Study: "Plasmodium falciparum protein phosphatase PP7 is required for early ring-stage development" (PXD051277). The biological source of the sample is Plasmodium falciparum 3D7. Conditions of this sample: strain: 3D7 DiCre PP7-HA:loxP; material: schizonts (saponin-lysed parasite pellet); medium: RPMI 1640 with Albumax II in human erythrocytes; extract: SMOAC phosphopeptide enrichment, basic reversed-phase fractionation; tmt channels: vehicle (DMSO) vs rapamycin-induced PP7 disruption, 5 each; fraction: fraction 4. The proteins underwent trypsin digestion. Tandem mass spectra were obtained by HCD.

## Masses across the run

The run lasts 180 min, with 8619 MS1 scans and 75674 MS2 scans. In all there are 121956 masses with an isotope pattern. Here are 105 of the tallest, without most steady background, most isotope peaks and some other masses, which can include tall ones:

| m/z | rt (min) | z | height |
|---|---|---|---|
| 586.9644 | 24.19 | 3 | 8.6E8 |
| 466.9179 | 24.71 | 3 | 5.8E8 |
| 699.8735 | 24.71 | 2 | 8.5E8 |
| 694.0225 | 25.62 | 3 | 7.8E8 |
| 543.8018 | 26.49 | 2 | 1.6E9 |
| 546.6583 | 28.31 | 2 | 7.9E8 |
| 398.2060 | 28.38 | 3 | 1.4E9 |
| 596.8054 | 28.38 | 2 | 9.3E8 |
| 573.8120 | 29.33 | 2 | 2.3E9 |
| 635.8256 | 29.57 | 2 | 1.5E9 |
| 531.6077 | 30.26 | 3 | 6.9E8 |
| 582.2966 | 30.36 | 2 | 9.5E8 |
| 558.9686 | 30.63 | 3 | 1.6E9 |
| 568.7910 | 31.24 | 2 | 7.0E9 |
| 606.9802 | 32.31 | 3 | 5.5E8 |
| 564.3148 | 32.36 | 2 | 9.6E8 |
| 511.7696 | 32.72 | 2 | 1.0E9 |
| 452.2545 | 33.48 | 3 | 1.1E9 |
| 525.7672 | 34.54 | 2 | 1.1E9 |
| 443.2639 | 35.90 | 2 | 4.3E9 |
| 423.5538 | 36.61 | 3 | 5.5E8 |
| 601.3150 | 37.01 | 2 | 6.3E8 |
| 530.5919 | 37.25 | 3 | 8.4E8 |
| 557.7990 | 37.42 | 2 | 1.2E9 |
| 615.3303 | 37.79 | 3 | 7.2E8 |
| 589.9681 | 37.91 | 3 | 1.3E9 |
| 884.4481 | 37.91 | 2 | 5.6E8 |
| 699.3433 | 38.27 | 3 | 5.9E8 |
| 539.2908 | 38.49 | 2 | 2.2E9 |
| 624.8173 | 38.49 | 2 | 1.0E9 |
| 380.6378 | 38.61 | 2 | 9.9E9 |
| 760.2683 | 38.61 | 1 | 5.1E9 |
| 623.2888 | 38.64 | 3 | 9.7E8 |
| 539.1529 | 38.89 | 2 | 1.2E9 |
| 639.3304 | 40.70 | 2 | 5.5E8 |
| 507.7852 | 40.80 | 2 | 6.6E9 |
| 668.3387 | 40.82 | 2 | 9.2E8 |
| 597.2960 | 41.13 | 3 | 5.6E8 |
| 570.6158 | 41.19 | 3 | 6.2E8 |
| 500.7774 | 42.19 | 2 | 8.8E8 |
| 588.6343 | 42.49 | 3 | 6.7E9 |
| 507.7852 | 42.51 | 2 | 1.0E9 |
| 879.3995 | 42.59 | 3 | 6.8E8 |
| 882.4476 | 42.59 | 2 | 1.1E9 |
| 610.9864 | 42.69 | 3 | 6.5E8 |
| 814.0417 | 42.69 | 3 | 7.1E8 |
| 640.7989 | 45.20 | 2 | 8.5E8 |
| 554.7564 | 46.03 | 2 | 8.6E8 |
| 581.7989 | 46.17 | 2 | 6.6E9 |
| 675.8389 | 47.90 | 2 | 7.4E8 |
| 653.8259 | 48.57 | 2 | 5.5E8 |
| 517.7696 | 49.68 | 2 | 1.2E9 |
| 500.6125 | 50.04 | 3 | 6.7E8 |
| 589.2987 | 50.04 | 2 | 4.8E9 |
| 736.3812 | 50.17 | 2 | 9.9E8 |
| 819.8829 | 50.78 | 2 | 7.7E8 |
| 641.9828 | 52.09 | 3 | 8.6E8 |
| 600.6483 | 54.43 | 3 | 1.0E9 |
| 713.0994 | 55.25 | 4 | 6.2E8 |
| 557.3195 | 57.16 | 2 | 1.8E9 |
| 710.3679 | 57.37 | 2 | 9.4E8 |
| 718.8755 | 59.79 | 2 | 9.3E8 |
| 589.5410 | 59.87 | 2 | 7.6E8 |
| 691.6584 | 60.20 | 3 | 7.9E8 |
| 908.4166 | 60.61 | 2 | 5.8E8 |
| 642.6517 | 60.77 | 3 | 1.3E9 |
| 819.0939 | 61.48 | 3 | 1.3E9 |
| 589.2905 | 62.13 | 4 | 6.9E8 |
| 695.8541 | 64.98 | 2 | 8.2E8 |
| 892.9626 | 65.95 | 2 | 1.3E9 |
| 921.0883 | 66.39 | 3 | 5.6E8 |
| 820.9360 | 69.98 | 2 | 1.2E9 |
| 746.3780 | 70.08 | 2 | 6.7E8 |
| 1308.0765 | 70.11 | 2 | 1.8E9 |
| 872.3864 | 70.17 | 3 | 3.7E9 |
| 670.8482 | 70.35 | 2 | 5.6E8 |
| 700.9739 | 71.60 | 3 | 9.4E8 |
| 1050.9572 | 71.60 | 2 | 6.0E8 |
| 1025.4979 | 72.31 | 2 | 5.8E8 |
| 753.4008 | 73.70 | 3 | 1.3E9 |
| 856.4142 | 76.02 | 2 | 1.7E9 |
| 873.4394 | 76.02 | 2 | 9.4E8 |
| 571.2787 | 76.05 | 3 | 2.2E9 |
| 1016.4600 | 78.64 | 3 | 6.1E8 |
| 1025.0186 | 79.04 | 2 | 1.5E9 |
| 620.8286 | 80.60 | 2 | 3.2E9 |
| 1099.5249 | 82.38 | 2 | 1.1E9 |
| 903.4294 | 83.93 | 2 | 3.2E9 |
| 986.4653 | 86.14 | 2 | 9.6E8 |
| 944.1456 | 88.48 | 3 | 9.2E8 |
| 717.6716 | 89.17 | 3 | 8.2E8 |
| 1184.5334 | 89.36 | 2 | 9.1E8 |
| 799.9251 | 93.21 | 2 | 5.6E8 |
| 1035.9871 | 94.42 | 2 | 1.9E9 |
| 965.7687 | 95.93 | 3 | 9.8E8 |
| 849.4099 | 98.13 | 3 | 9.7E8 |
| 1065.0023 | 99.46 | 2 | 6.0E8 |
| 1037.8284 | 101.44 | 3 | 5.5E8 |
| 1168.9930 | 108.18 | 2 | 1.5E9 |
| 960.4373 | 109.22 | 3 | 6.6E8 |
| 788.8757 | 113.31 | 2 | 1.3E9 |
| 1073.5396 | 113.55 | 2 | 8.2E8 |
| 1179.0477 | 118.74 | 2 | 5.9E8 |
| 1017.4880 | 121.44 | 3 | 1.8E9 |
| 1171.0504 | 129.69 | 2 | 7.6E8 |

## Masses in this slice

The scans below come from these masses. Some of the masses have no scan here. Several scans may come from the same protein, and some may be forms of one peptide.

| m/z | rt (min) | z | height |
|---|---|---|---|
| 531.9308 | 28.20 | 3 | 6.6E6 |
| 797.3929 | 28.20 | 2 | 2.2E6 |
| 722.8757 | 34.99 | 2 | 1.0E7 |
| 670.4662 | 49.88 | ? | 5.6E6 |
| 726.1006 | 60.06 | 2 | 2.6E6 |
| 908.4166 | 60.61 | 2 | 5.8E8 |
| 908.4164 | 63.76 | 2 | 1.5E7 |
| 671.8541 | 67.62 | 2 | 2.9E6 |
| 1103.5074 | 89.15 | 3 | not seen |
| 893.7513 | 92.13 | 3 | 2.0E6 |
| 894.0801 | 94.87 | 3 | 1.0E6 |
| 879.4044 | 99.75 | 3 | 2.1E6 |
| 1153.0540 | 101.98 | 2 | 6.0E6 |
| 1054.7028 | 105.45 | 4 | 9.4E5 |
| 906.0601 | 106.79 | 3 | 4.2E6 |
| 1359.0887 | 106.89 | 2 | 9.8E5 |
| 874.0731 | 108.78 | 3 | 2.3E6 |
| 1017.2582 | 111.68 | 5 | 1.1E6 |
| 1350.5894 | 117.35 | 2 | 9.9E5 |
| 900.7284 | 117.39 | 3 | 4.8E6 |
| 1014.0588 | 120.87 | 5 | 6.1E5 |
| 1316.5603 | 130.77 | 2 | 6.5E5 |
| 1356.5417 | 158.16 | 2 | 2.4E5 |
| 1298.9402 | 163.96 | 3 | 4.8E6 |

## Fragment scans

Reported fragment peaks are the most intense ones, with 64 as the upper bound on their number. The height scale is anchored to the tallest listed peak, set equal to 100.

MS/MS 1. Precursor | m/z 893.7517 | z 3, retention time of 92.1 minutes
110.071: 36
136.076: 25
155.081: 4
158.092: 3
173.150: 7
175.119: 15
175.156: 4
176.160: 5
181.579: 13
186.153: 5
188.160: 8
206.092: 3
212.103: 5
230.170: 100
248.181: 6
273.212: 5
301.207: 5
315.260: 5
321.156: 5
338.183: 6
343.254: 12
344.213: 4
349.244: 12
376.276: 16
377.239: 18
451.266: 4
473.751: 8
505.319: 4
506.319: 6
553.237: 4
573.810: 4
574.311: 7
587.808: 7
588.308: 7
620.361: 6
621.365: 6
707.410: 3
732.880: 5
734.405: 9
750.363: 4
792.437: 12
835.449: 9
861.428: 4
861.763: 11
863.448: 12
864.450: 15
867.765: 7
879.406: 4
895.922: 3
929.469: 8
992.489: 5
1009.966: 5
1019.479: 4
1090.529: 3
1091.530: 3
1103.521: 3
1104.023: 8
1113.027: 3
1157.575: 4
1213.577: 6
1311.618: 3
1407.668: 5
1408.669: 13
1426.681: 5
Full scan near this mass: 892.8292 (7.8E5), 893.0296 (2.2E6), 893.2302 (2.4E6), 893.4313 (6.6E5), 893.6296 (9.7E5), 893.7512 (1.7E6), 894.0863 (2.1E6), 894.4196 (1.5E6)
Peak labels: imm. Y (136.08) | y1-NH3 (158.09) | y1 (175.12) | cleaved tag (230.17) | y2-NH3 (321.16) | y2 (338.18) | a1 (349.24) | b1 (377.24) | y3 (451.27) | b6²⁺ (473.75) | b8²⁺ (587.81) | b8²⁺ M+1 (588.31) | y6 (792.44) | b6-NH3 (929.47) | y9-H3PO4 (1090.53) | y9-H3PO4 M+1 (1091.53) | b8-NH3 (1157.58) | y12-H3PO4 (1407.67)
Likeliest peptide: (tmt)-FPNSRDVEPGYNS(ph)DNNILYR
Confidence in the match: very likely
Also possible: none
Source protein: Uncharacterized protein (PF3D7_1329500, A0A5K1K8J1)

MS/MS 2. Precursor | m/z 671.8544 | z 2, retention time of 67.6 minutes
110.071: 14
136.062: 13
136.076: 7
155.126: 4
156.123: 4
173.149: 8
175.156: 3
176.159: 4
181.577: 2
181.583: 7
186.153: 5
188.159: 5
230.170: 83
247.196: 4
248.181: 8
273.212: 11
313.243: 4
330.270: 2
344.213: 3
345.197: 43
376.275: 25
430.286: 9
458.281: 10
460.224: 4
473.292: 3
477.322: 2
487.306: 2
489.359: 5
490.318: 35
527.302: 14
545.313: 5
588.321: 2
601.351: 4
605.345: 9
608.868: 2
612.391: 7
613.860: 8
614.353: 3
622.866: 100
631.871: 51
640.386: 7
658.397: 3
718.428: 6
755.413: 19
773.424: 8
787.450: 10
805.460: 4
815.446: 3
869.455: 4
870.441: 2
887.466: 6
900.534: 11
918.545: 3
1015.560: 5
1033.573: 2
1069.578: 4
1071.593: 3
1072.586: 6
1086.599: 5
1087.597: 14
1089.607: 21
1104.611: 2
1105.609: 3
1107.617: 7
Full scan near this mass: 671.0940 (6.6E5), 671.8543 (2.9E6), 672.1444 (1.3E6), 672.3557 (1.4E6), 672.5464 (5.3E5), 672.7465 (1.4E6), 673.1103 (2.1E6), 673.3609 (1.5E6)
Peak labels: cleaved tag (230.17) | b1 (345.20) | y1 (376.28) | a2 (430.29) | b2 (458.28) | y2-NH3 (473.29) | y2 (490.32) | b3-H3PO4 (527.30) | y3-NH3 (588.32) | y3 (605.35) | p-H3PO4²⁺ (622.87) | b4-H3PO4 (640.39) | y4 (718.43) | b5-H3PO4 (755.41) | y5-H3PO4 (787.45) | b6-H3PO4 (869.46) | y6-H3PO4 (900.53)
Likeliest peptide: (tmt)-DIS(ph)IDNK(tmt)
Confidence in the match: very likely
Also possible: (tmt)-DIS(ph)LDNK(tmt), long shot
Source protein: Amino acid transporter, putative (PF3D7_1208400, Q8I5W4)

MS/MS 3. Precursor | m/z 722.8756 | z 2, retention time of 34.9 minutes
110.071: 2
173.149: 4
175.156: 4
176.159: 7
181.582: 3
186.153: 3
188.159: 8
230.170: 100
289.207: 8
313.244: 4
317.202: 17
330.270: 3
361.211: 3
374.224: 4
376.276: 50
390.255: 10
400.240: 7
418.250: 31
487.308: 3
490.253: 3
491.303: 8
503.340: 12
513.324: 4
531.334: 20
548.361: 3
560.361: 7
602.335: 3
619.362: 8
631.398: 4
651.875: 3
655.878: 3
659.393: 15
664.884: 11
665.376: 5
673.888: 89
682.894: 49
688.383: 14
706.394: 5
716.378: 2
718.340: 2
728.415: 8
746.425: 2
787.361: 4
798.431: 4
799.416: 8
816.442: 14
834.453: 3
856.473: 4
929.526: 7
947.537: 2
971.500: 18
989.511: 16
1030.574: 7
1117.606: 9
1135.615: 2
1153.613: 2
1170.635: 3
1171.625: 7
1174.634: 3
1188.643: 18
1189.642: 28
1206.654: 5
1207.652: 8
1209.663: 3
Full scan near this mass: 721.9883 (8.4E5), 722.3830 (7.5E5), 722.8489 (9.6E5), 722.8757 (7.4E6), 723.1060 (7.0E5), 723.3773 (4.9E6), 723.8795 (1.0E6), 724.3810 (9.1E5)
Peak labels: cleaved tag (230.17) | a1 (289.21) | b1 (317.20) | y1 (376.28) | a2 (390.26) | b2-H2O (400.24) | b2 (418.25) | y2 (491.30) | a3 (503.34) | b3-H2O (513.32) | b3 (531.33) | y3-NH3 (602.34) | y3 (619.36) | a4 (631.40) | b4 (659.39) | p-H3PO4²⁺ (673.89) | y4-H3PO4 (688.38) | b5-H3PO4 (728.42) | y5-H3PO4 (816.44) | b6-H3PO4 (856.47) | y6-H3PO4 (929.53) | b7-H3PO4 (971.50) | y7-H3PO4 (1030.57)
Likeliest peptide: (tmt)-STIQS(ph)QDK(tmt)
Confidence in the match: near certain
Also possible: none
Source protein: Amino acid transporter, putative (PF3D7_1208400, Q8I5W4)

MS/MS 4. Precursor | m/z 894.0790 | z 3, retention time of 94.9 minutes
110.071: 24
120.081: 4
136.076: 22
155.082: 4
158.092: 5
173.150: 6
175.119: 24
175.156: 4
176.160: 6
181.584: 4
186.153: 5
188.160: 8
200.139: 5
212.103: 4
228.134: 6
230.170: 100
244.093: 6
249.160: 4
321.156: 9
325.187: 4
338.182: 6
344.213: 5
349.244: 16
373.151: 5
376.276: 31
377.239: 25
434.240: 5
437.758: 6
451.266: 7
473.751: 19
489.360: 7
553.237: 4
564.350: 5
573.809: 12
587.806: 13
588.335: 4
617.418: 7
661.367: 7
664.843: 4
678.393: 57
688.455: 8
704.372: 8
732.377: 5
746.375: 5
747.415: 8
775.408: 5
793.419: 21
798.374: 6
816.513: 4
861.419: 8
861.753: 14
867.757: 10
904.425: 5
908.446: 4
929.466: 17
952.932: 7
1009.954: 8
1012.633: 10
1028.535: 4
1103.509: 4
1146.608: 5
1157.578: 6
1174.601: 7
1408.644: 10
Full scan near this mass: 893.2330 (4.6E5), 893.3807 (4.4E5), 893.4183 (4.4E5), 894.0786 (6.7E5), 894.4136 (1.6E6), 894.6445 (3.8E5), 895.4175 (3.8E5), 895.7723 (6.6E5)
Relative to scan 1, the neutral mass is about 0.98 Da heavier. The peaks in common include scan 1's b1, b6²⁺, b8²⁺, y1, y2 and y3. Moved by the same mass: that scan's y6 to 793.42.
Peak labels: imm. F (120.08) | imm. Y (136.08) | internal PG (155.08) | y1-NH3 (158.09) | y1 (175.12) | internal NI-CO (200.14) | internal PN (212.10) | internal NI (228.13) | cleaved tag (230.17) | y2-NH3 (321.16) | y2 (338.18) | a1 (349.24) | b1 (377.24) | y3-NH3 (434.24) | y3 (451.27) | b6²⁺ (473.75) | y4 (564.35) | b8²⁺ (587.81) | b3 (588.34) | y5-NH3 (661.37) | b10²⁺ (664.84) | y5 (678.39) | b11²⁺ (746.38) | y6 (793.42) | p-H3PO4³⁺ (861.42) | p-H3PO4³⁺ M+1 (861.75) | y7 (908.45) | b6-NH3 (929.47) | b15-H3PO4²⁺ (952.93) | b16-H3PO4²⁺ (1009.95) | b7-NH3 (1028.54) | y19-H3PO4²⁺ (1103.51) | a8 (1146.61) | b8-NH3 (1157.58) | b8 (1174.60) | y12-H3PO4 (1408.64)
Likeliest peptide: (tmt)-FPNSRDVEPGYNS(ph)DN(deam)NILYR
Confidence in the match: very likely
Also possible: none
Source protein: Uncharacterized protein (PF3D7_1329500, A0A5K1K8J1)

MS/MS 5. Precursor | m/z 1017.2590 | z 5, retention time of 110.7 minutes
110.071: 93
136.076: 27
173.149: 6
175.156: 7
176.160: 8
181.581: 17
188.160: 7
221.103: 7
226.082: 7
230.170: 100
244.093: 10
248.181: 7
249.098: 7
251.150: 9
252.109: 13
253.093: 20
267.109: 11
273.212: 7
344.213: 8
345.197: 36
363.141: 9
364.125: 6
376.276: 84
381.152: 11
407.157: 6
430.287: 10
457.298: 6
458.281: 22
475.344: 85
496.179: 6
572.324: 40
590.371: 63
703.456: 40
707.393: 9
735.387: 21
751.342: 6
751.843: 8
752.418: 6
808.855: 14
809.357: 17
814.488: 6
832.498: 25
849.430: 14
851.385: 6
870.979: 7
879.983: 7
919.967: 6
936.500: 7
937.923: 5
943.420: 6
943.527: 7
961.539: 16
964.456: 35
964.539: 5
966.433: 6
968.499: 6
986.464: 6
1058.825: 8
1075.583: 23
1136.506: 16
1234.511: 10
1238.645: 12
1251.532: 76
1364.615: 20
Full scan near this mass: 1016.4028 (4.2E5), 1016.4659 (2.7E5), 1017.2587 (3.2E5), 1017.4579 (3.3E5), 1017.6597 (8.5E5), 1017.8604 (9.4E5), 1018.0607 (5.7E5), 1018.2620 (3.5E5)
Peak labels: imm. H (110.07) | imm. Y (136.08) | internal NE-H2O (226.08) | cleaved tag (230.17) | internal NE (244.09) | internal EH-H2O (249.10) | internal IH (251.15) | internal HN (252.11) | internal HD (253.09) | internal EH (267.11) | b1 (345.20) | internal EHN-H2O (363.14) | y1 (376.28) | internal EHN (381.15) | internal NEY (407.16) | a2 (430.29) | b2 (458.28) | y2 (475.34) | internal DEHN (496.18) | b3 (572.32) | y3 (590.37) | y4 (703.46) | a4 (707.39) | b4 (735.39) | b11²⁺ (751.34) | b11²⁺ M+1 (751.84) | b12²⁺ (808.86) | b12²⁺ M+1 (809.36) | y5-H2O (814.49) | y5 (832.50) | b5 (849.43) | y6-H2O (943.53) | y6 (961.54) | b6 (964.46) | y7 (1075.58) | b8 (1136.51) | b9-NH3 (1234.51) | y8 (1238.65) | b9 (1251.53) | b10 (1364.62)
Likeliest peptide: (tmt)-DINYNDGDDIHDM(ox)EEGK(tmt)DFES(ph)IIDEHNEYNEEIDVK(tmt)
Confidence in the match: near certain
Also possible: none
Source protein: Uncharacterized protein (PF3D7_1329500, A0A5K1K8J1)

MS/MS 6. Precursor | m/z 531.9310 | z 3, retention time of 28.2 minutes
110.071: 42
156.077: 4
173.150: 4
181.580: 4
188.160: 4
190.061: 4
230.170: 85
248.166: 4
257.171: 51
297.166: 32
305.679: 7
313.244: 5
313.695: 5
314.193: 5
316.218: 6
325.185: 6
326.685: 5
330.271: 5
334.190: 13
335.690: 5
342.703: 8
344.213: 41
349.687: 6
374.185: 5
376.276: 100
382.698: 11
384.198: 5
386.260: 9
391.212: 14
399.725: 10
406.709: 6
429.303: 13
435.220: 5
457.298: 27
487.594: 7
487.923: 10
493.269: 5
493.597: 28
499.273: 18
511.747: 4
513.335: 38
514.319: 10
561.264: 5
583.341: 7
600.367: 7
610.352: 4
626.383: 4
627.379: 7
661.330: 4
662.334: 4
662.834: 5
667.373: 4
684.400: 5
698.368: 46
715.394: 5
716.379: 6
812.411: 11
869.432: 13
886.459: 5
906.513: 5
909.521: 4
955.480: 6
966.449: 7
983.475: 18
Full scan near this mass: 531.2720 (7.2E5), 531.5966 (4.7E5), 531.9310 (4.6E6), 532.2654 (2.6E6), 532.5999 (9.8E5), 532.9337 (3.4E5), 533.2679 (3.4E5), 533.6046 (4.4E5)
Peak labels: imm. H (110.07) | cleaved tag (230.17) | y2²⁺ (257.17) | y3-NH3²⁺ (305.68) | y3²⁺ (314.19) | a1 (316.22) | y4-NH3²⁺ (334.19) | y4²⁺ (342.70) | b1 (344.21) | y1 (376.28) | y5-NH3²⁺ (391.21) | y5²⁺ (399.73) | a2 (429.30) | b2 (457.30) | p-H3PO4³⁺ (499.27) | y2 (513.34) | b3 (514.32) | b4-H3PO4 (583.34) | y3-NH3 (610.35) | y3 (627.38) | y4-NH3 (667.37) | y4 (684.40) | b5-H3PO4 (698.37) | b6-H3PO4 (812.41) | b7-H3PO4 (869.43) | b8-H3PO4 (983.48)
Likeliest peptide: (tmt)-NLGS(ph)DNGNHK(tmt)
Confidence in the match: near certain
Also possible: none
Source protein: Amino acid transporter, putative (PF3D7_1208400, Q8I5W4)

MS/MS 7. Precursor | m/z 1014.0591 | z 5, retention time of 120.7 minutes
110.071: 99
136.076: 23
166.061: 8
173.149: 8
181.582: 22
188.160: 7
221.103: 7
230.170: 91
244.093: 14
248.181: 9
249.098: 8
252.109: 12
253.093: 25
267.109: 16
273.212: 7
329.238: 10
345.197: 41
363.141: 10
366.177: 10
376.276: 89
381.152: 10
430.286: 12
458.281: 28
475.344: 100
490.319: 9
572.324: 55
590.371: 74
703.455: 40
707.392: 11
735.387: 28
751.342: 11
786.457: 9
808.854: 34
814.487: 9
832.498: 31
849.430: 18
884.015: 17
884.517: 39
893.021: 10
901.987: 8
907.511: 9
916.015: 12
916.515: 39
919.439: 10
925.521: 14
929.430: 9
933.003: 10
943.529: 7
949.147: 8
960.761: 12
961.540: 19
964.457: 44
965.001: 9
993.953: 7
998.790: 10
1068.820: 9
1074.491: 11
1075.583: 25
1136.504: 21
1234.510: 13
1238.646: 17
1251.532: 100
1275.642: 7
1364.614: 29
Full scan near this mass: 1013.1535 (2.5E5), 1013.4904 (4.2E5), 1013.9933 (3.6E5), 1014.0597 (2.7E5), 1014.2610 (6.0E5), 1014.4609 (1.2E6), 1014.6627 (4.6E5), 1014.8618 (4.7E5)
Compared with scan 5, this peptide measures about 16.00 Da lighter. The peaks in common include that scan's y1, y2, y3, y4, y5, y6, y7 and y8.
Peak labels: imm. H (110.07) | imm. Y (136.08) | cleaved tag (230.17) | internal NE (244.09) | internal EH-H2O (249.10) | internal HN (252.11) | internal HD (253.09) | internal EH (267.11) | b1 (345.20) | internal EHN-H2O (363.14) | internal DIH (366.18) | y1 (376.28) | internal EHN (381.15) | a2 (430.29) | b2 (458.28) | y2 (475.34) | b3 (572.32) | y3 (590.37) | y4 (703.46) | a4 (707.39) | b4 (735.39) | b11²⁺ (751.34) | b12²⁺ (808.85) | y5-H2O (814.49) | y5 (832.50) | b5 (849.43) | y6-H2O (943.53) | y6 (961.54) | b6 (964.46) | y7 (1075.58) | b8 (1136.50) | b9-NH3 (1234.51) | y8 (1238.65) | b9 (1251.53) | b10 (1364.61)
Likeliest peptide: (tmt)-DINYNDGDDIHDMEEGK(tmt)DFES(ph)IIDEHNEYNEEIDVK(tmt)
Confidence in the match: near certain
Also possible: none
Source protein: Uncharacterized protein (PF3D7_1329500, A0A5K1K8J1)

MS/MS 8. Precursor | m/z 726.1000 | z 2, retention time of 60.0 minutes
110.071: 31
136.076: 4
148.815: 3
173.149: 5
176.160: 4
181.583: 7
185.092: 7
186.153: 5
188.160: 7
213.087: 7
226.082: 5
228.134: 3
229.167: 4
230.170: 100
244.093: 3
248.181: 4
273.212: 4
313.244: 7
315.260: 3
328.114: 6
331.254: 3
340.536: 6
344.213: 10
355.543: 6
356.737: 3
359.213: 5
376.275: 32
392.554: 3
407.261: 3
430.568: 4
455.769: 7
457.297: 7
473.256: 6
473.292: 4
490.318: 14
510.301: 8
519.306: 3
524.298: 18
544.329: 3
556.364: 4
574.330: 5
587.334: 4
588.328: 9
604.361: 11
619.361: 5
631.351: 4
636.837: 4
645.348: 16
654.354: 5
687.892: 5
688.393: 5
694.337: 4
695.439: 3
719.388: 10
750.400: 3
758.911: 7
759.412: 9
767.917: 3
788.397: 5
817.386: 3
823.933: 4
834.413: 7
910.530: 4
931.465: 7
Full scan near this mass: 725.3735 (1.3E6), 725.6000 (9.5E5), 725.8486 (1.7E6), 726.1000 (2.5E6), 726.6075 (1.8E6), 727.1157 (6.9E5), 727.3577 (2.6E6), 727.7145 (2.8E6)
Peak labels: no assignments
Likeliest peptide: no confident match

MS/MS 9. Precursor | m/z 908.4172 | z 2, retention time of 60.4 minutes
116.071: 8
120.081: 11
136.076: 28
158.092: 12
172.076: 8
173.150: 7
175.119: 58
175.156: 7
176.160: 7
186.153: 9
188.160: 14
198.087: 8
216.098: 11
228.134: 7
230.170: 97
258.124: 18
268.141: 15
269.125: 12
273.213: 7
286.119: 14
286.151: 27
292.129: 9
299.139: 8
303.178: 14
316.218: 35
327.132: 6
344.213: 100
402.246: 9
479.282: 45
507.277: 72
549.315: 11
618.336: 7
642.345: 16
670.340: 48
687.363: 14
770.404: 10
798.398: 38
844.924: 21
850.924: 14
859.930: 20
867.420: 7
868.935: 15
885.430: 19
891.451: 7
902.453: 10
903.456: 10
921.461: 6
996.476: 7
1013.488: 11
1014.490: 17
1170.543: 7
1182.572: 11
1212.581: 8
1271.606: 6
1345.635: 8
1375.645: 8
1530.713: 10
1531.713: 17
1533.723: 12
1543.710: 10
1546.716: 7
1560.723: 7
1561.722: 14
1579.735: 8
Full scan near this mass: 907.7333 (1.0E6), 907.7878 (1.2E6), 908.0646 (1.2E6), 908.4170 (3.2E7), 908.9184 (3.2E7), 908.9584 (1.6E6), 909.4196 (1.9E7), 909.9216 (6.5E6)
Peak labels: imm. F (120.08) | imm. Y (136.08) | y1-NH3 (158.09) | y1 (175.12) | internal QS-H2O (198.09) | internal QS (216.10) | internal VQ (228.13) | cleaved tag (230.17) | y2-NH3 (286.15) | internal YQ (292.13) | internal YY-CO (299.14) | y2 (303.18) | a1 (316.22) | internal YY (327.13) | b1 (344.21) | y3 (402.25) | a2 (479.28) | b2 (507.28) | y4 (549.32) | y5-H3PO4 (618.34) | a3 (642.35) | b3 (670.34) | a4 (770.40) | b4 (798.40) | b5-H2O (867.42) | b5 (885.43) | b6 (1013.49)
Likeliest peptide: (tmt)-NYYQSQSS(ph)FVQR
Confidence in the match: very likely
Also possible: (tmt)-NYYQSQS(ph)SFVQR, long shot
Source protein: Rhomboid-like protease (PF3D7_1114100.2, A0A143ZYK6)

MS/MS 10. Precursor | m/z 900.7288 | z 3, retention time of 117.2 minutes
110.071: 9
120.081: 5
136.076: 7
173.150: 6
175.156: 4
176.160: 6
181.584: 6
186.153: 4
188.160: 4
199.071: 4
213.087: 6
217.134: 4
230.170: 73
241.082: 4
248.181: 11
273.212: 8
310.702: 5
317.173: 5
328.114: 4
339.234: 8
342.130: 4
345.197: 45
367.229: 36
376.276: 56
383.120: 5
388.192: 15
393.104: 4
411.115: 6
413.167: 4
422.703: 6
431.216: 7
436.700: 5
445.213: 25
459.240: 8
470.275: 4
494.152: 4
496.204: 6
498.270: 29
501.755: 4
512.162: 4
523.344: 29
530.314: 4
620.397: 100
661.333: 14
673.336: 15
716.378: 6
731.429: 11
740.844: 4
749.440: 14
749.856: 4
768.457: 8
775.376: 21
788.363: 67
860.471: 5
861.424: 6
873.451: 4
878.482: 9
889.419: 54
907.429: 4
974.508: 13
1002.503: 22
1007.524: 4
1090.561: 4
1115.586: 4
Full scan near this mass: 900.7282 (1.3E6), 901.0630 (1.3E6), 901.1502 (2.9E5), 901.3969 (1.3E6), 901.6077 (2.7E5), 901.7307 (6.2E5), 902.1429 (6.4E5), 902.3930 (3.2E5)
Peak labels: imm. H (110.07) | imm. F (120.08) | imm. Y (136.08) | cleaved tag (230.17) | y3²⁺ (310.70) | a1 (339.23) | b1 (367.23) | y1 (376.28) | b4²⁺ (388.19) | b5-NH3²⁺ (436.70) | b5²⁺ (445.21) | a2 (470.28) | b2 (498.27) | b6²⁺ (501.76) | y2 (523.34) | y3 (620.40) | b3 (661.33) | y4-H2O (731.43) | y4 (749.44) | b4 (775.38) | y5-H2O (860.47) | a5 (861.42) | y5 (878.48) | b5 (889.42) | a6 (974.51) | b6 (1002.50) | y6 (1007.52) | y7-H3PO4 (1090.56) | b7 (1115.59)
Likeliest peptide: (tmt)-HMYNNILS(ph)DDT(ph)EEEPFK(tmt)
Confidence in the match: near certain
Also possible: none
Source protein: Amino acid transporter, putative (PF3D7_1208400, Q8I5W4)

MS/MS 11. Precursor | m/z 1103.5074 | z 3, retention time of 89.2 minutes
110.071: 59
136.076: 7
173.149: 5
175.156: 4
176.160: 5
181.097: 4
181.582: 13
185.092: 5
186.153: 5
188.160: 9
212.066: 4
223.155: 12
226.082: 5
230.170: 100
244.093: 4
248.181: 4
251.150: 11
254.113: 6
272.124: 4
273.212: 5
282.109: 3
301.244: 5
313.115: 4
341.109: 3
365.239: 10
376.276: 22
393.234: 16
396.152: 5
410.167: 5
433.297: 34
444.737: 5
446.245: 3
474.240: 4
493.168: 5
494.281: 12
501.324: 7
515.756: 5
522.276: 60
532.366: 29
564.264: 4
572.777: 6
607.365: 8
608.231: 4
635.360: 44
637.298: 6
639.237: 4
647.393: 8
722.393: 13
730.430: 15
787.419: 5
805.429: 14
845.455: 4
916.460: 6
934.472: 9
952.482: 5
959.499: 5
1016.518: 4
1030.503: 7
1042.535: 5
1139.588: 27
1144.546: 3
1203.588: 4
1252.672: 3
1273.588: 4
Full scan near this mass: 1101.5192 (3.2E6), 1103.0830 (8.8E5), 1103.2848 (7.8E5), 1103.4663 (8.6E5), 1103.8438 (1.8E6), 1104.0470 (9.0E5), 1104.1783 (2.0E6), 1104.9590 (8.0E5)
Peak labels: imm. H (110.07) | imm. Y (136.08) | internal LH-CO (223.16) | internal EN-H2O (226.08) | cleaved tag (230.17) | internal EN (244.09) | internal LH (251.15) | internal DVG (272.12) | a1 (365.24) | y1 (376.28) | b1 (393.23) | y2 (433.30) | a2 (494.28) | b2 (522.28) | y3 (532.37) | a3 (607.37) | b3 (635.36) | y4 (647.39) | b4 (722.39) | y5-CH4SO (730.43) | b5-H2O (805.43) | y6-CH4SO (845.46) | b6-H2O (934.47) | b6 (952.48) | y7-CH4SO (959.50) | y9-CH4SO (1203.59)
Likeliest peptide: (tmt)-YEISTENNES(ph)TTLHLPM(ox)NDM(ox)DVGK(tmt)
Confidence in the match: toss-up
Also possible: (tmt)-YEISTENNESTT(ph)LHLPM(ox)NDM(ox)DVGK(tmt), long shot; (tmt)-YEISTENNEST(ph)TLHLPM(ox)NDM(ox)DVGK(tmt), long shot
Source protein: Uncharacterized protein (PF3D7_1329500, A0A5K1K8J1)

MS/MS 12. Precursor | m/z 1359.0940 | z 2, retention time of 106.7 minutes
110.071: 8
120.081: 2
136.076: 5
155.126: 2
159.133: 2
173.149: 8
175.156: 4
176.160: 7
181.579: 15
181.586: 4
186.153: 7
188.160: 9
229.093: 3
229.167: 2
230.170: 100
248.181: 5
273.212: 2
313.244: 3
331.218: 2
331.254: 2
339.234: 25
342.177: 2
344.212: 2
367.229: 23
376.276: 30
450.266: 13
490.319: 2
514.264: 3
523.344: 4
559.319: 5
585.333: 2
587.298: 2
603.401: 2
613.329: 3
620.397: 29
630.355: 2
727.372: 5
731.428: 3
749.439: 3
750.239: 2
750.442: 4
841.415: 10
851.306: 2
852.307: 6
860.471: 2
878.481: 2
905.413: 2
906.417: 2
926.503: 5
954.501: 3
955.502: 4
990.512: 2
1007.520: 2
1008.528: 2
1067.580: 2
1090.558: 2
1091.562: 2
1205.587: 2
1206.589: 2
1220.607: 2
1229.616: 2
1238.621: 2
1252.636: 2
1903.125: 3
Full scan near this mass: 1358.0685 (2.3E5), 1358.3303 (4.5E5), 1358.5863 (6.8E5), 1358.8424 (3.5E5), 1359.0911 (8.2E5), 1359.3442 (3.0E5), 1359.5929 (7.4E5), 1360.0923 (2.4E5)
Peak labels: imm. H (110.07) | imm. F (120.08) | imm. Y (136.08) | cleaved tag (230.17) | a1 (339.23) | internal NNI (342.18) | b1 (367.23) | y1 (376.28) | b2-CH4SO (450.27) | b2 (514.26) | y2 (523.34) | b3-CH4SO (613.33) | y3 (620.40) | b4-CH4SO (727.37) | y4-H2O (731.43) | y4 (749.44) | y4 M+1 (750.44) | b5-CH4SO (841.42) | y5-H2O (860.47) | y5 (878.48) | b5 (905.41) | b5 M+1 (906.42) | b6-CH4SO (954.50) | b6-CH4SO M+1 (955.50) | y6 (1007.52) | y6 M+1 (1008.53) | b7-CH4SO (1067.58) | y7-H3PO4 (1090.56) | y7-H3PO4 M+1 (1091.56) | y8-H3PO4 (1205.59) | y8-H3PO4 M+1 (1206.59)
Likeliest peptide: (tmt)-HM(ox)YNNILS(ph)DDT(ph)EEEPFK(tmt) as its M+1 isotope
Confidence in the match: very likely
Also possible: none
Source protein: Amino acid transporter, putative (PF3D7_1208400, Q8I5W4)

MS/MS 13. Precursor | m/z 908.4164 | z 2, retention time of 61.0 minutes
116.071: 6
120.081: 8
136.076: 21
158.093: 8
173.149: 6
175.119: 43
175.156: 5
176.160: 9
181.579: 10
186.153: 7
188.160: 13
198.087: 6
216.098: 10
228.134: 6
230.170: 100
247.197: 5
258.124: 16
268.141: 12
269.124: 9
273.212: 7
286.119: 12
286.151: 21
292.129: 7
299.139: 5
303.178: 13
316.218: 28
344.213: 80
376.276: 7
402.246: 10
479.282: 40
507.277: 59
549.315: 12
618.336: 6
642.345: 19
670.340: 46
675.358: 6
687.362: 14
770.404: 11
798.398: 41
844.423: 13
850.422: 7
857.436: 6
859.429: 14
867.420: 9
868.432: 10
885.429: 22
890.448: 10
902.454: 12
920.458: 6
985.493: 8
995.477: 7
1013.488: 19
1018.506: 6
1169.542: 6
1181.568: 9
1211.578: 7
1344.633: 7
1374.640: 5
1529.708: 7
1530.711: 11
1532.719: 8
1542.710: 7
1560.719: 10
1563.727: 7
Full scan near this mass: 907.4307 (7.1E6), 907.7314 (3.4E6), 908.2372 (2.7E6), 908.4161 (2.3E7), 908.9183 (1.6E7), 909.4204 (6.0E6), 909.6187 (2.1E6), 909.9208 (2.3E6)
Same precursor as scan 9. Recurring here: scan 9's b3, b4, b5, b6, y1, y2, y3 and y4.
Peak labels: imm. F (120.08) | imm. Y (136.08) | y1-NH3 (158.09) | y1 (175.12) | internal QS-H2O (198.09) | internal QS (216.10) | internal VQ (228.13) | cleaved tag (230.17) | y2-NH3 (286.15) | internal YQ (292.13) | y2 (303.18) | a1 (316.22) | b1 (344.21) | y3 (402.25) | a2 (479.28) | b2 (507.28) | y4 (549.32) | y5-H3PO4 (618.34) | a3 (642.35) | b3 (670.34) | a4 (770.40) | b4 (798.40) | a5 (857.44) | p-H3PO4²⁺ (859.43) | b5-H2O (867.42) | b5 (885.43) | y8-H3PO4 (920.46) | a6 (985.49) | b6-H2O (995.48) | b6 (1013.49) | b8-H3PO4 (1169.54) | y10-H3PO4 (1211.58) | y11-H3PO4 (1374.64)
Likeliest peptide: (tmt)-NYYQSQSS(ph)FVQR
Confidence in the match: very likely
Also possible: none
Source protein: Rhomboid-like protease (PF3D7_1114100.2, A0A143ZYK6)

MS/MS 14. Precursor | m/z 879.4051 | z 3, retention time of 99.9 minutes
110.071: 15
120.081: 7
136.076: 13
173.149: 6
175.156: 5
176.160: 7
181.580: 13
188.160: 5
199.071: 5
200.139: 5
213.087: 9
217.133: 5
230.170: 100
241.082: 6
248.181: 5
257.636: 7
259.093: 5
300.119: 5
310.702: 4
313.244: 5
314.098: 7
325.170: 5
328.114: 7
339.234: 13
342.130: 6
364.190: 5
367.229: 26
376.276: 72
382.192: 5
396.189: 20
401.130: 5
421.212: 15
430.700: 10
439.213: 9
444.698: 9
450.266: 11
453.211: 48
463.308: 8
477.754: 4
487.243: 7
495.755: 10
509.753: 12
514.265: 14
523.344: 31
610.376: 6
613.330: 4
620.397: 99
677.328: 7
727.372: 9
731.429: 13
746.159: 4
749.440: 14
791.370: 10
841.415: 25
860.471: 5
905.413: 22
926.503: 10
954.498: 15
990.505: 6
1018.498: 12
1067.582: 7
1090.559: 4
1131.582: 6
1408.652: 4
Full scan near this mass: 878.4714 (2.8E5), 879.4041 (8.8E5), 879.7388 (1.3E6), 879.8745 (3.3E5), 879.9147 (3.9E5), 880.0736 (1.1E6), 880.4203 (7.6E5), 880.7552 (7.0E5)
Compared with scan 10, the neutral mass is about 63.97 Da lighter. Shared peaks include scan 10's b1, y1, y2, y3, y3²⁺ and y4.
Peak labels: imm. H (110.07) | imm. F (120.08) | imm. Y (136.08) | cleaved tag (230.17) | internal EE-H2O (241.08) | b2²⁺ (257.64) | internal EE (259.09) | y3²⁺ (310.70) | a1 (339.23) | b1 (367.23) | y1 (376.28) | b4²⁺ (396.19) | b5-NH3²⁺ (444.70) | b2-CH4SO (450.27) | b5²⁺ (453.21) | y6-NH3²⁺ (495.76) | b6²⁺ (509.75) | b2 (514.27) | y2 (523.34) | b3-CH4SO (613.33) | y3 (620.40) | b3 (677.33) | b4-CH4SO (727.37) | y4-H2O (731.43) | y4 (749.44) | b4 (791.37) | b5-CH4SO (841.42) | y5-H2O (860.47) | b5 (905.41) | b6-CH4SO (954.50) | y6-NH3 (990.51) | b6 (1018.50) | b7-CH4SO (1067.58) | y7-H3PO4 (1090.56) | b7 (1131.58)
Likeliest peptide: (tmt)-HM(ox)YNNILSDDT(ph)EEEPFK(tmt)
Confidence in the match: likely
Also possible: (tmt)-HM(ox)YNNILS(ph)DDTEEEPFK(tmt), long shot
Source protein: Amino acid transporter, putative (PF3D7_1208400, Q8I5W4)

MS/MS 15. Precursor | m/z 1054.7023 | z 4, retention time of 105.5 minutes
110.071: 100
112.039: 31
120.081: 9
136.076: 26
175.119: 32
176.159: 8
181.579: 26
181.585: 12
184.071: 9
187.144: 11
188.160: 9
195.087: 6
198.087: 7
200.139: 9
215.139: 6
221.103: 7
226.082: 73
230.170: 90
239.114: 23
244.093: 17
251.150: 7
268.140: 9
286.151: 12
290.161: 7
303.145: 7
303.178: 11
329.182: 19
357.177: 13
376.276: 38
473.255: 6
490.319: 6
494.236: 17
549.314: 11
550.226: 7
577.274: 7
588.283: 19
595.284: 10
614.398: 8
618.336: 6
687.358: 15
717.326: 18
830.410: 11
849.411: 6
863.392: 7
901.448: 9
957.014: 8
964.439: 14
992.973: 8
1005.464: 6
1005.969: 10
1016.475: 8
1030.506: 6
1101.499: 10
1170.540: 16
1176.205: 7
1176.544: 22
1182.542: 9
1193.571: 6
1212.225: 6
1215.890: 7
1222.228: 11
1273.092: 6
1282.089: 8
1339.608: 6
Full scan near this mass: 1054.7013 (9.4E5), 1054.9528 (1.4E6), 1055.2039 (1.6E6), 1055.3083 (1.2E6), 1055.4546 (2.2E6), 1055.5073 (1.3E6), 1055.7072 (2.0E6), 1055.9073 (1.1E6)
Peak labels: imm. H (110.07) | imm. F (120.08) | imm. Y (136.08) | y1 (175.12) | b2-H2O (226.08) | b2 (244.09) | y2-NH3 (286.15) | y2 (303.18) | a3 (329.18) | b3 (357.18) | b4 (494.24) | y4 (549.31) | internal YRDD (550.23) | b5-H2O (577.27) | b5 (595.28) | y5-H3PO4 (618.34) | y17²⁺ (1101.50)
Likeliest peptide: (ac)-SNIHTLAEYRDDY(ph)AENTPFNRNYYQSQSS(ph)FVQR
Confidence in the match: long shot
Also possible: (ac)-SNIHTLAEY(ph)RDDYAENTPFNRNYYQSQSS(ph)FVQR, long shot; (ac)-SNIHTLAEYRDDYAENTPFNRNYYQS(ph)QSS(ph)FVQR, long shot; (ac)-SNIHTLAEYRDDYAENTPFNRNYYQSQS(ph)S(ph)FVQR, long shot
Source protein: Rhomboid-like protease (PF3D7_1114100.2, A0A143ZYK6), if the peptide is right

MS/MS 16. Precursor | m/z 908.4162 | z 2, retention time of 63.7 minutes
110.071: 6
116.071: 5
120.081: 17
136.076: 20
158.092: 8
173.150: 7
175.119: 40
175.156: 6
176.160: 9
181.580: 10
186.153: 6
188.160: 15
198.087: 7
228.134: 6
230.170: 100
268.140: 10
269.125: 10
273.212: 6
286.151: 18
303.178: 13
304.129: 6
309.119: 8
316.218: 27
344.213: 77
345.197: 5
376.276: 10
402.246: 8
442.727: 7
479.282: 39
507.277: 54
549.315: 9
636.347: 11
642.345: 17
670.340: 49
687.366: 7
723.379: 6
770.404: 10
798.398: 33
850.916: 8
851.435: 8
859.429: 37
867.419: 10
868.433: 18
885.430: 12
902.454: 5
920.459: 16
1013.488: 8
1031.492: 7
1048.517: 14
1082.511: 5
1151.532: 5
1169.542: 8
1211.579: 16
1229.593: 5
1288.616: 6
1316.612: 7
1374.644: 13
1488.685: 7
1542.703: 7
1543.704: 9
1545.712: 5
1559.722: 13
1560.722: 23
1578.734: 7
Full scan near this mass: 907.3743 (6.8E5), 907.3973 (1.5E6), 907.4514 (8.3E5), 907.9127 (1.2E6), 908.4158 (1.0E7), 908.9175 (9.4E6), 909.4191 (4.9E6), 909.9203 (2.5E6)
Same precursor as scan 13, but 3 min later. A modification may sit on another residue here, which would move the fragments between the two sites. The peaks in common include scan 13's b3, b4, b5, b6, y1, y2, y3 and y4.
Peak labels: imm. F (120.08) | imm. Y (136.08) | y1-NH3 (158.09) | y1 (175.12) | internal VQ (228.13) | cleaved tag (230.17) | y2-NH3 (286.15) | y2 (303.18) | a1 (316.22) | b1 (344.21) | y3 (402.25) | a2 (479.28) | b2 (507.28) | y4 (549.32) | y5 (636.35) | a3 (642.35) | b3 (670.34) | a4 (770.40) | b4 (798.40) | p-H3PO4²⁺ (859.43) | b5-H2O (867.42) | b5 (885.43) | y8-H3PO4 (920.46) | b6 (1013.49) | y9-H3PO4 (1048.52) | b7-H3PO4 (1082.51) | b8-H3PO4 (1169.54) | y10-H3PO4 (1211.58) | b9-H3PO4 (1316.61) | y11-H3PO4 (1374.64)
Likeliest peptide: (tmt)-NYYQSQS(ph)SFVQR
Confidence in the match: likely
Also possible: (tmt)-NYYQS(ph)QSSFVQR, long shot
Source protein: Rhomboid-like protease (PF3D7_1114100.2, A0A143ZYK6)

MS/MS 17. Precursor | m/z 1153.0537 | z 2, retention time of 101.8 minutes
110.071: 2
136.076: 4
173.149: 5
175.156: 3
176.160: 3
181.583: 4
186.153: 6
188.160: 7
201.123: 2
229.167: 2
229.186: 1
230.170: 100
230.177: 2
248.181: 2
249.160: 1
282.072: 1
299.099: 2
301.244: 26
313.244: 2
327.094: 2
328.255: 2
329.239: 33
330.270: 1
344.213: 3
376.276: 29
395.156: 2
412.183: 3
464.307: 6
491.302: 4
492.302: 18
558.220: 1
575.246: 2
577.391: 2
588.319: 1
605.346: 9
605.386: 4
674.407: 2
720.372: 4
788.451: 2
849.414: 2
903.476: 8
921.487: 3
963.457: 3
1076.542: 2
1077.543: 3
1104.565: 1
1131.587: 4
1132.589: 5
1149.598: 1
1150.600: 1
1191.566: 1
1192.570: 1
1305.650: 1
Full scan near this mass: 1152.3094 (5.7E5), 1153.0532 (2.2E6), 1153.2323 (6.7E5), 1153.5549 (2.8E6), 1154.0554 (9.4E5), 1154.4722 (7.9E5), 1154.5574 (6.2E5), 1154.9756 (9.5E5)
Peak labels: imm. Y (136.08) | cleaved tag (230.17) | a1 (301.24) | b1 (329.24) | y1 (376.28) | a2 (464.31) | y2 (491.30) | b2 (492.30) | a3 (577.39) | y3-NH3 (588.32) | y3 (605.35) | b3 (605.39) | b4-H3PO4 (674.41) | y4 (720.37) | b5-H3PO4 (788.45) | y5 (849.41) | b6-H3PO4 (903.48) | y6 (963.46) | y7 (1076.54) | y7 M+1 (1077.54) | b8-H3PO4 (1131.59) | b8-H3PO4 M+1 (1132.59) | y8 (1191.57) | y8 M+1 (1192.57)
Likeliest peptide: (tmt)-VYLS(ph)NDIDINEDNDK(tmt)
Confidence in the match: near certain
Also possible: none
Source protein: Amino acid transporter, putative (PF3D7_1208400, Q8I5W4)

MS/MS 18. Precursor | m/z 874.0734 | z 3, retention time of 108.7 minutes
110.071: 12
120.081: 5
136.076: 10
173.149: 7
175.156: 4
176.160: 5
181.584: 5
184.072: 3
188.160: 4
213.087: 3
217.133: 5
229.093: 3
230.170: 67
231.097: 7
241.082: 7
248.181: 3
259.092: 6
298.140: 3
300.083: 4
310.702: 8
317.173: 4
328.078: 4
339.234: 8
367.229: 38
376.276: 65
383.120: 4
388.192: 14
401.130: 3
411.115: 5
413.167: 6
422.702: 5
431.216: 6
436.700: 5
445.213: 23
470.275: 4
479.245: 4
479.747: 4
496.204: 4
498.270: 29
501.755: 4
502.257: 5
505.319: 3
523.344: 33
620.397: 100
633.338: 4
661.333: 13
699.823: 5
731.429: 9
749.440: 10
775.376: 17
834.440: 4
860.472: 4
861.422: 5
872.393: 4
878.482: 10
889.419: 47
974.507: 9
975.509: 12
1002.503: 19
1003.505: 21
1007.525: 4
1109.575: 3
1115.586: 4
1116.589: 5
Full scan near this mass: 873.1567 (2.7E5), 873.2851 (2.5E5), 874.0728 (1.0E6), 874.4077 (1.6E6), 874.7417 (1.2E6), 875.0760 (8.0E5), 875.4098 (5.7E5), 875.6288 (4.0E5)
Compared with scan 10, the neutral mass is about 79.97 Da lighter. Shared peaks include that scan's b7, y1, y2, y3, y3²⁺, y4, y5 and y6.
Peak labels: imm. H (110.07) | imm. F (120.08) | imm. Y (136.08) | internal TE-H2O (213.09) | internal NN (229.09) | cleaved tag (230.17) | internal TE (231.10) | internal EE-H2O (241.08) | internal EE (259.09) | y3²⁺ (310.70) | a1 (339.23) | b1 (367.23) | y1 (376.28) | b4²⁺ (388.19) | b5-NH3²⁺ (436.70) | b5²⁺ (445.21) | a2 (470.28) | b2 (498.27) | b6²⁺ (501.76) | b6²⁺ M+1 (502.26) | y2 (523.34) | y3 (620.40) | a3 (633.34) | b3 (661.33) | y4-H2O (731.43) | y4 (749.44) | b4 (775.38) | y5-H2O (860.47) | a5 (861.42) | b5-NH3 (872.39) | y5 (878.48) | b5 (889.42) | a6 (974.51) | b6 (1002.50) | b6 M+1 (1003.51) | y6 (1007.53) | b7 (1115.59)
Likeliest peptide: (tmt)-HMYNNILS(ph)DDTEEEPFK(tmt)
Confidence in the match: likely
Also possible: (tmt)-HMYNNILSDDT(ph)EEEPFK(tmt), long shot
Source protein: Amino acid transporter, putative (PF3D7_1208400, Q8I5W4)

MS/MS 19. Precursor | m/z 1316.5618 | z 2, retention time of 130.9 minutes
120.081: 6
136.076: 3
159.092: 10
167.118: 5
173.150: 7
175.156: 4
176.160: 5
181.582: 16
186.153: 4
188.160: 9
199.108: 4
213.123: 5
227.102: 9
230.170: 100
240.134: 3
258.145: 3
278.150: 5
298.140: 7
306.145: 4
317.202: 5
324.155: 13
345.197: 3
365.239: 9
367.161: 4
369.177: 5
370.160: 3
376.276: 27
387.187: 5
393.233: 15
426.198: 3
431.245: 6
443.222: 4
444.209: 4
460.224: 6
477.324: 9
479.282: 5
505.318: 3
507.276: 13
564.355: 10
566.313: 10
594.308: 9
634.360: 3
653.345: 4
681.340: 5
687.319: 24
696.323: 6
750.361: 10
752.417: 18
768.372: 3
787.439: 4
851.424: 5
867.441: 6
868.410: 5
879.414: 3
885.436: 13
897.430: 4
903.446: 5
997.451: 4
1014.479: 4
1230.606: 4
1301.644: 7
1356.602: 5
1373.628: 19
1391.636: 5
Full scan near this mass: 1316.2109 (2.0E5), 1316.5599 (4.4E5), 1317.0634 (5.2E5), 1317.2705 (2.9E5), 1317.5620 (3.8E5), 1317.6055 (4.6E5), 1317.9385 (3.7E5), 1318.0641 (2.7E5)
Peak labels: imm. F (120.08) | imm. Y (136.08) | cleaved tag (230.17) | a1 (365.24) | y1 (376.28) | b1 (393.23) | y2 (477.32) | a2 (479.28) | b2 (507.28) | y3 (564.36) | a3 (566.31) | b3 (594.31) | a4 (653.35) | b4 (681.34) | b5-H3PO4 (750.36) | y5 (752.42) | y6 (867.44) | b6-H3PO4 (897.43)
Likeliest peptide: (tmt)-YNSSS(ph)FIS(ph)NFNDDGMSTK(tmt)
Confidence in the match: very likely
Also possible: none
Source protein: Uncharacterized protein (PF3D7_1329500, A0A5K1K8J1)

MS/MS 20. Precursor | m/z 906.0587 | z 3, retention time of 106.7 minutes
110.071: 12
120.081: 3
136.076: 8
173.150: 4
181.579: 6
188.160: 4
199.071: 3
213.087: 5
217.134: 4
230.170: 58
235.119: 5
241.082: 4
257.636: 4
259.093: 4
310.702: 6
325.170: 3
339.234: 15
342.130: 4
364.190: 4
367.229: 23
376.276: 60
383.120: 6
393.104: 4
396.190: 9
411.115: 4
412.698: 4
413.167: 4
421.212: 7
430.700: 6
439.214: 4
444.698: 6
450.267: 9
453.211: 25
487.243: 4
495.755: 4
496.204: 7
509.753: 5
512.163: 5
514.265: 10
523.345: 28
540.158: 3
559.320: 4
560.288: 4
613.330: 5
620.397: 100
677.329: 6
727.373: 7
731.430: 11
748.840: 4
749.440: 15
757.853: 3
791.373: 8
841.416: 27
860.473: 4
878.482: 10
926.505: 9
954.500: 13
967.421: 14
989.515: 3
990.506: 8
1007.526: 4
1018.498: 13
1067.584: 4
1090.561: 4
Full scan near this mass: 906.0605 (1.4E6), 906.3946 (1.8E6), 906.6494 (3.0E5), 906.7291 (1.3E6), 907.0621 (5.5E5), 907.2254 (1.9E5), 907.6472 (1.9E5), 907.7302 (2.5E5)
Against scan 10, this peptide measures about 15.99 Da heavier. The peaks in common include that scan's b1, y1, y2, y3, y3²⁺, y4, y5 and y6. Moved by the same mass, divided by the ion's charge: scan 10's b2 to 514.27, b3 to 677.33, b4 to 791.37, b4²⁺ to 396.19, b5²⁺ to 453.21.
Peak labels: imm. H (110.07) | imm. F (120.08) | imm. Y (136.08) | cleaved tag (230.17) | internal EE-H2O (241.08) | b2²⁺ (257.64) | internal EE (259.09) | y3²⁺ (310.70) | a1 (339.23) | b1 (367.23) | y1 (376.28) | b4²⁺ (396.19) | b5-NH3²⁺ (444.70) | b2-CH4SO (450.27) | b5²⁺ (453.21) | y6-NH3²⁺ (495.76) | b6²⁺ (509.75) | b2 (514.27) | y2 (523.35) | b3-CH4SO (613.33) | y3 (620.40) | b3 (677.33) | b4-CH4SO (727.37) | y4-H2O (731.43) | y4 (749.44) | b4 (791.37) | b5-CH4SO (841.42) | y5-H2O (860.47) | y5 (878.48) | b6-CH4SO (954.50) | y6-H2O (989.52) | y6-NH3 (990.51) | y6 (1007.53) | b6 (1018.50) | b7-CH4SO (1067.58) | y7-H3PO4 (1090.56)
Likeliest peptide: (tmt)-HM(ox)YNNILS(ph)DDT(ph)EEEPFK(tmt)
Confidence in the match: near certain
Also possible: none
Source protein: Amino acid transporter, putative (PF3D7_1208400, Q8I5W4)

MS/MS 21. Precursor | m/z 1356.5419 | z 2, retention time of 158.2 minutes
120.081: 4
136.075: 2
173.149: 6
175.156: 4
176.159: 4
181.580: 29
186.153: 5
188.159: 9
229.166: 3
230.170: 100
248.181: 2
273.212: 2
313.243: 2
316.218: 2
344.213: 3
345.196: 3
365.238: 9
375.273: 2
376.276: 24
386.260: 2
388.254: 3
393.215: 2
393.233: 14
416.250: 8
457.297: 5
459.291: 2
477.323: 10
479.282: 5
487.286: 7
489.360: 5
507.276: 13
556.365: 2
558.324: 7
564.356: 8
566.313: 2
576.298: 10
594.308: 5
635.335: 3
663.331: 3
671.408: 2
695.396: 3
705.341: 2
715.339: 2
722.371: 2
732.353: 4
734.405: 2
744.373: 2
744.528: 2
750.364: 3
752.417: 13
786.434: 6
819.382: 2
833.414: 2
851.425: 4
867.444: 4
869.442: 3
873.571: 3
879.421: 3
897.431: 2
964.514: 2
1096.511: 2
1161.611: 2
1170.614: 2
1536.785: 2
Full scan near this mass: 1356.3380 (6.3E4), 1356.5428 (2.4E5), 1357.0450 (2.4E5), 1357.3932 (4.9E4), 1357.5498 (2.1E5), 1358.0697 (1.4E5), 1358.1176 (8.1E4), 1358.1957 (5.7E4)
Peak labels: no assignments
Likeliest peptide: no reliable match

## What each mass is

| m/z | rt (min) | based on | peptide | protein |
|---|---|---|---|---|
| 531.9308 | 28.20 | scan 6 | (tmt)-NLGS(ph)DNGNHK(tmt) | Amino acid transporter, putative (Q8I5W4) |
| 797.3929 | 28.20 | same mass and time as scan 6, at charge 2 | (tmt)-NLGS(ph)DNGNHK(tmt) | Amino acid transporter, putative (Q8I5W4) |
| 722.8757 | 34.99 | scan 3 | (tmt)-STIQS(ph)QDK(tmt) | Amino acid transporter, putative (Q8I5W4) |
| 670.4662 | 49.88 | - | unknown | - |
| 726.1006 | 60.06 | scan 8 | unknown | - |
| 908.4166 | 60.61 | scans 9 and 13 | (tmt)-NYYQSQSS(ph)FVQR | Rhomboid-like protease (A0A143ZYK6) |
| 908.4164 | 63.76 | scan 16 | (tmt)-NYYQSQS(ph)SFVQR (site uncertain) | Rhomboid-like protease (A0A143ZYK6) |
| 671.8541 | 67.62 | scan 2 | (tmt)-DIS(ph)IDNK(tmt) | Amino acid transporter, putative (Q8I5W4) |
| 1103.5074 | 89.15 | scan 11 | (tmt)-YEISTENNES(ph)TTLHLPM(ox)NDM(ox)DVGK(tmt) (site uncertain) | Uncharacterized protein (A0A5K1K8J1) |
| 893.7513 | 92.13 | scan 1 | (tmt)-FPNSRDVEPGYNS(ph)DNNILYR | Uncharacterized protein (A0A5K1K8J1) |
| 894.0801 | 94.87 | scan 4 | (tmt)-FPNSRDVEPGYNS(ph)DN(deam)NILYR | Uncharacterized protein (A0A5K1K8J1) |
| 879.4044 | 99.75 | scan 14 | (tmt)-HM(ox)YNNILSDDT(ph)EEEPFK(tmt) (site uncertain) | Amino acid transporter, putative (Q8I5W4) |
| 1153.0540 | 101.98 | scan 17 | (tmt)-VYLS(ph)NDIDINEDNDK(tmt) | Amino acid transporter, putative (Q8I5W4) |
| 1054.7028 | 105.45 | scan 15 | (ac)-SNIHTLAEYRDDY(ph)AENTPFNRNYYQSQSS(ph)FVQR (only a guess) | Rhomboid-like protease (A0A143ZYK6), if the peptide is right |
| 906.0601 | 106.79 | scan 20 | (tmt)-HM(ox)YNNILS(ph)DDT(ph)EEEPFK(tmt) | Amino acid transporter, putative (Q8I5W4) |
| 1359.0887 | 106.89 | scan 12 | (tmt)-HM(ox)YNNILS(ph)DDT(ph)EEEPFK(tmt) as its M+1 isotope | Amino acid transporter, putative (Q8I5W4) |
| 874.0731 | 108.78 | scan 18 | (tmt)-HMYNNILS(ph)DDTEEEPFK(tmt) (site uncertain) | Amino acid transporter, putative (Q8I5W4) |
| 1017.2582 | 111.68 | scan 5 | (tmt)-DINYNDGDDIHDM(ox)EEGK(tmt)DFES(ph)IIDEHNEYNEEIDVK(tmt) | Uncharacterized protein (A0A5K1K8J1) |
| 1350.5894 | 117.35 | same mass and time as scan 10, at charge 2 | (tmt)-HMYNNILS(ph)DDT(ph)EEEPFK(tmt) | Amino acid transporter, putative (Q8I5W4) |
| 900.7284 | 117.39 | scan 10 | (tmt)-HMYNNILS(ph)DDT(ph)EEEPFK(tmt) | Amino acid transporter, putative (Q8I5W4) |
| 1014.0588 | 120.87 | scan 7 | (tmt)-DINYNDGDDIHDMEEGK(tmt)DFES(ph)IIDEHNEYNEEIDVK(tmt) | Uncharacterized protein (A0A5K1K8J1) |
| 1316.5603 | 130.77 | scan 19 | (tmt)-YNSSS(ph)FIS(ph)NFNDDGMSTK(tmt) | Uncharacterized protein (A0A5K1K8J1) |
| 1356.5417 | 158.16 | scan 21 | unknown | - |
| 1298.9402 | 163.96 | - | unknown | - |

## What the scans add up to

- Scans 1, 4, 5, 7, 11 and 19: 4 peptides of Uncharacterized protein (PF3D7_1329500, A0A5K1K8J1). These scans cover residues 624-661 and 1021-1080 of its 1844 residues.
- Scans 2, 3, 6, 10, 12, 14, 17, 18 and 20: 5 peptides of Amino acid transporter, putative (PF3D7_1208400, Q8I5W4). These scans cover residues 598-604, 952-961, 1187-1218 and 1329-1336 of its 1564 residues.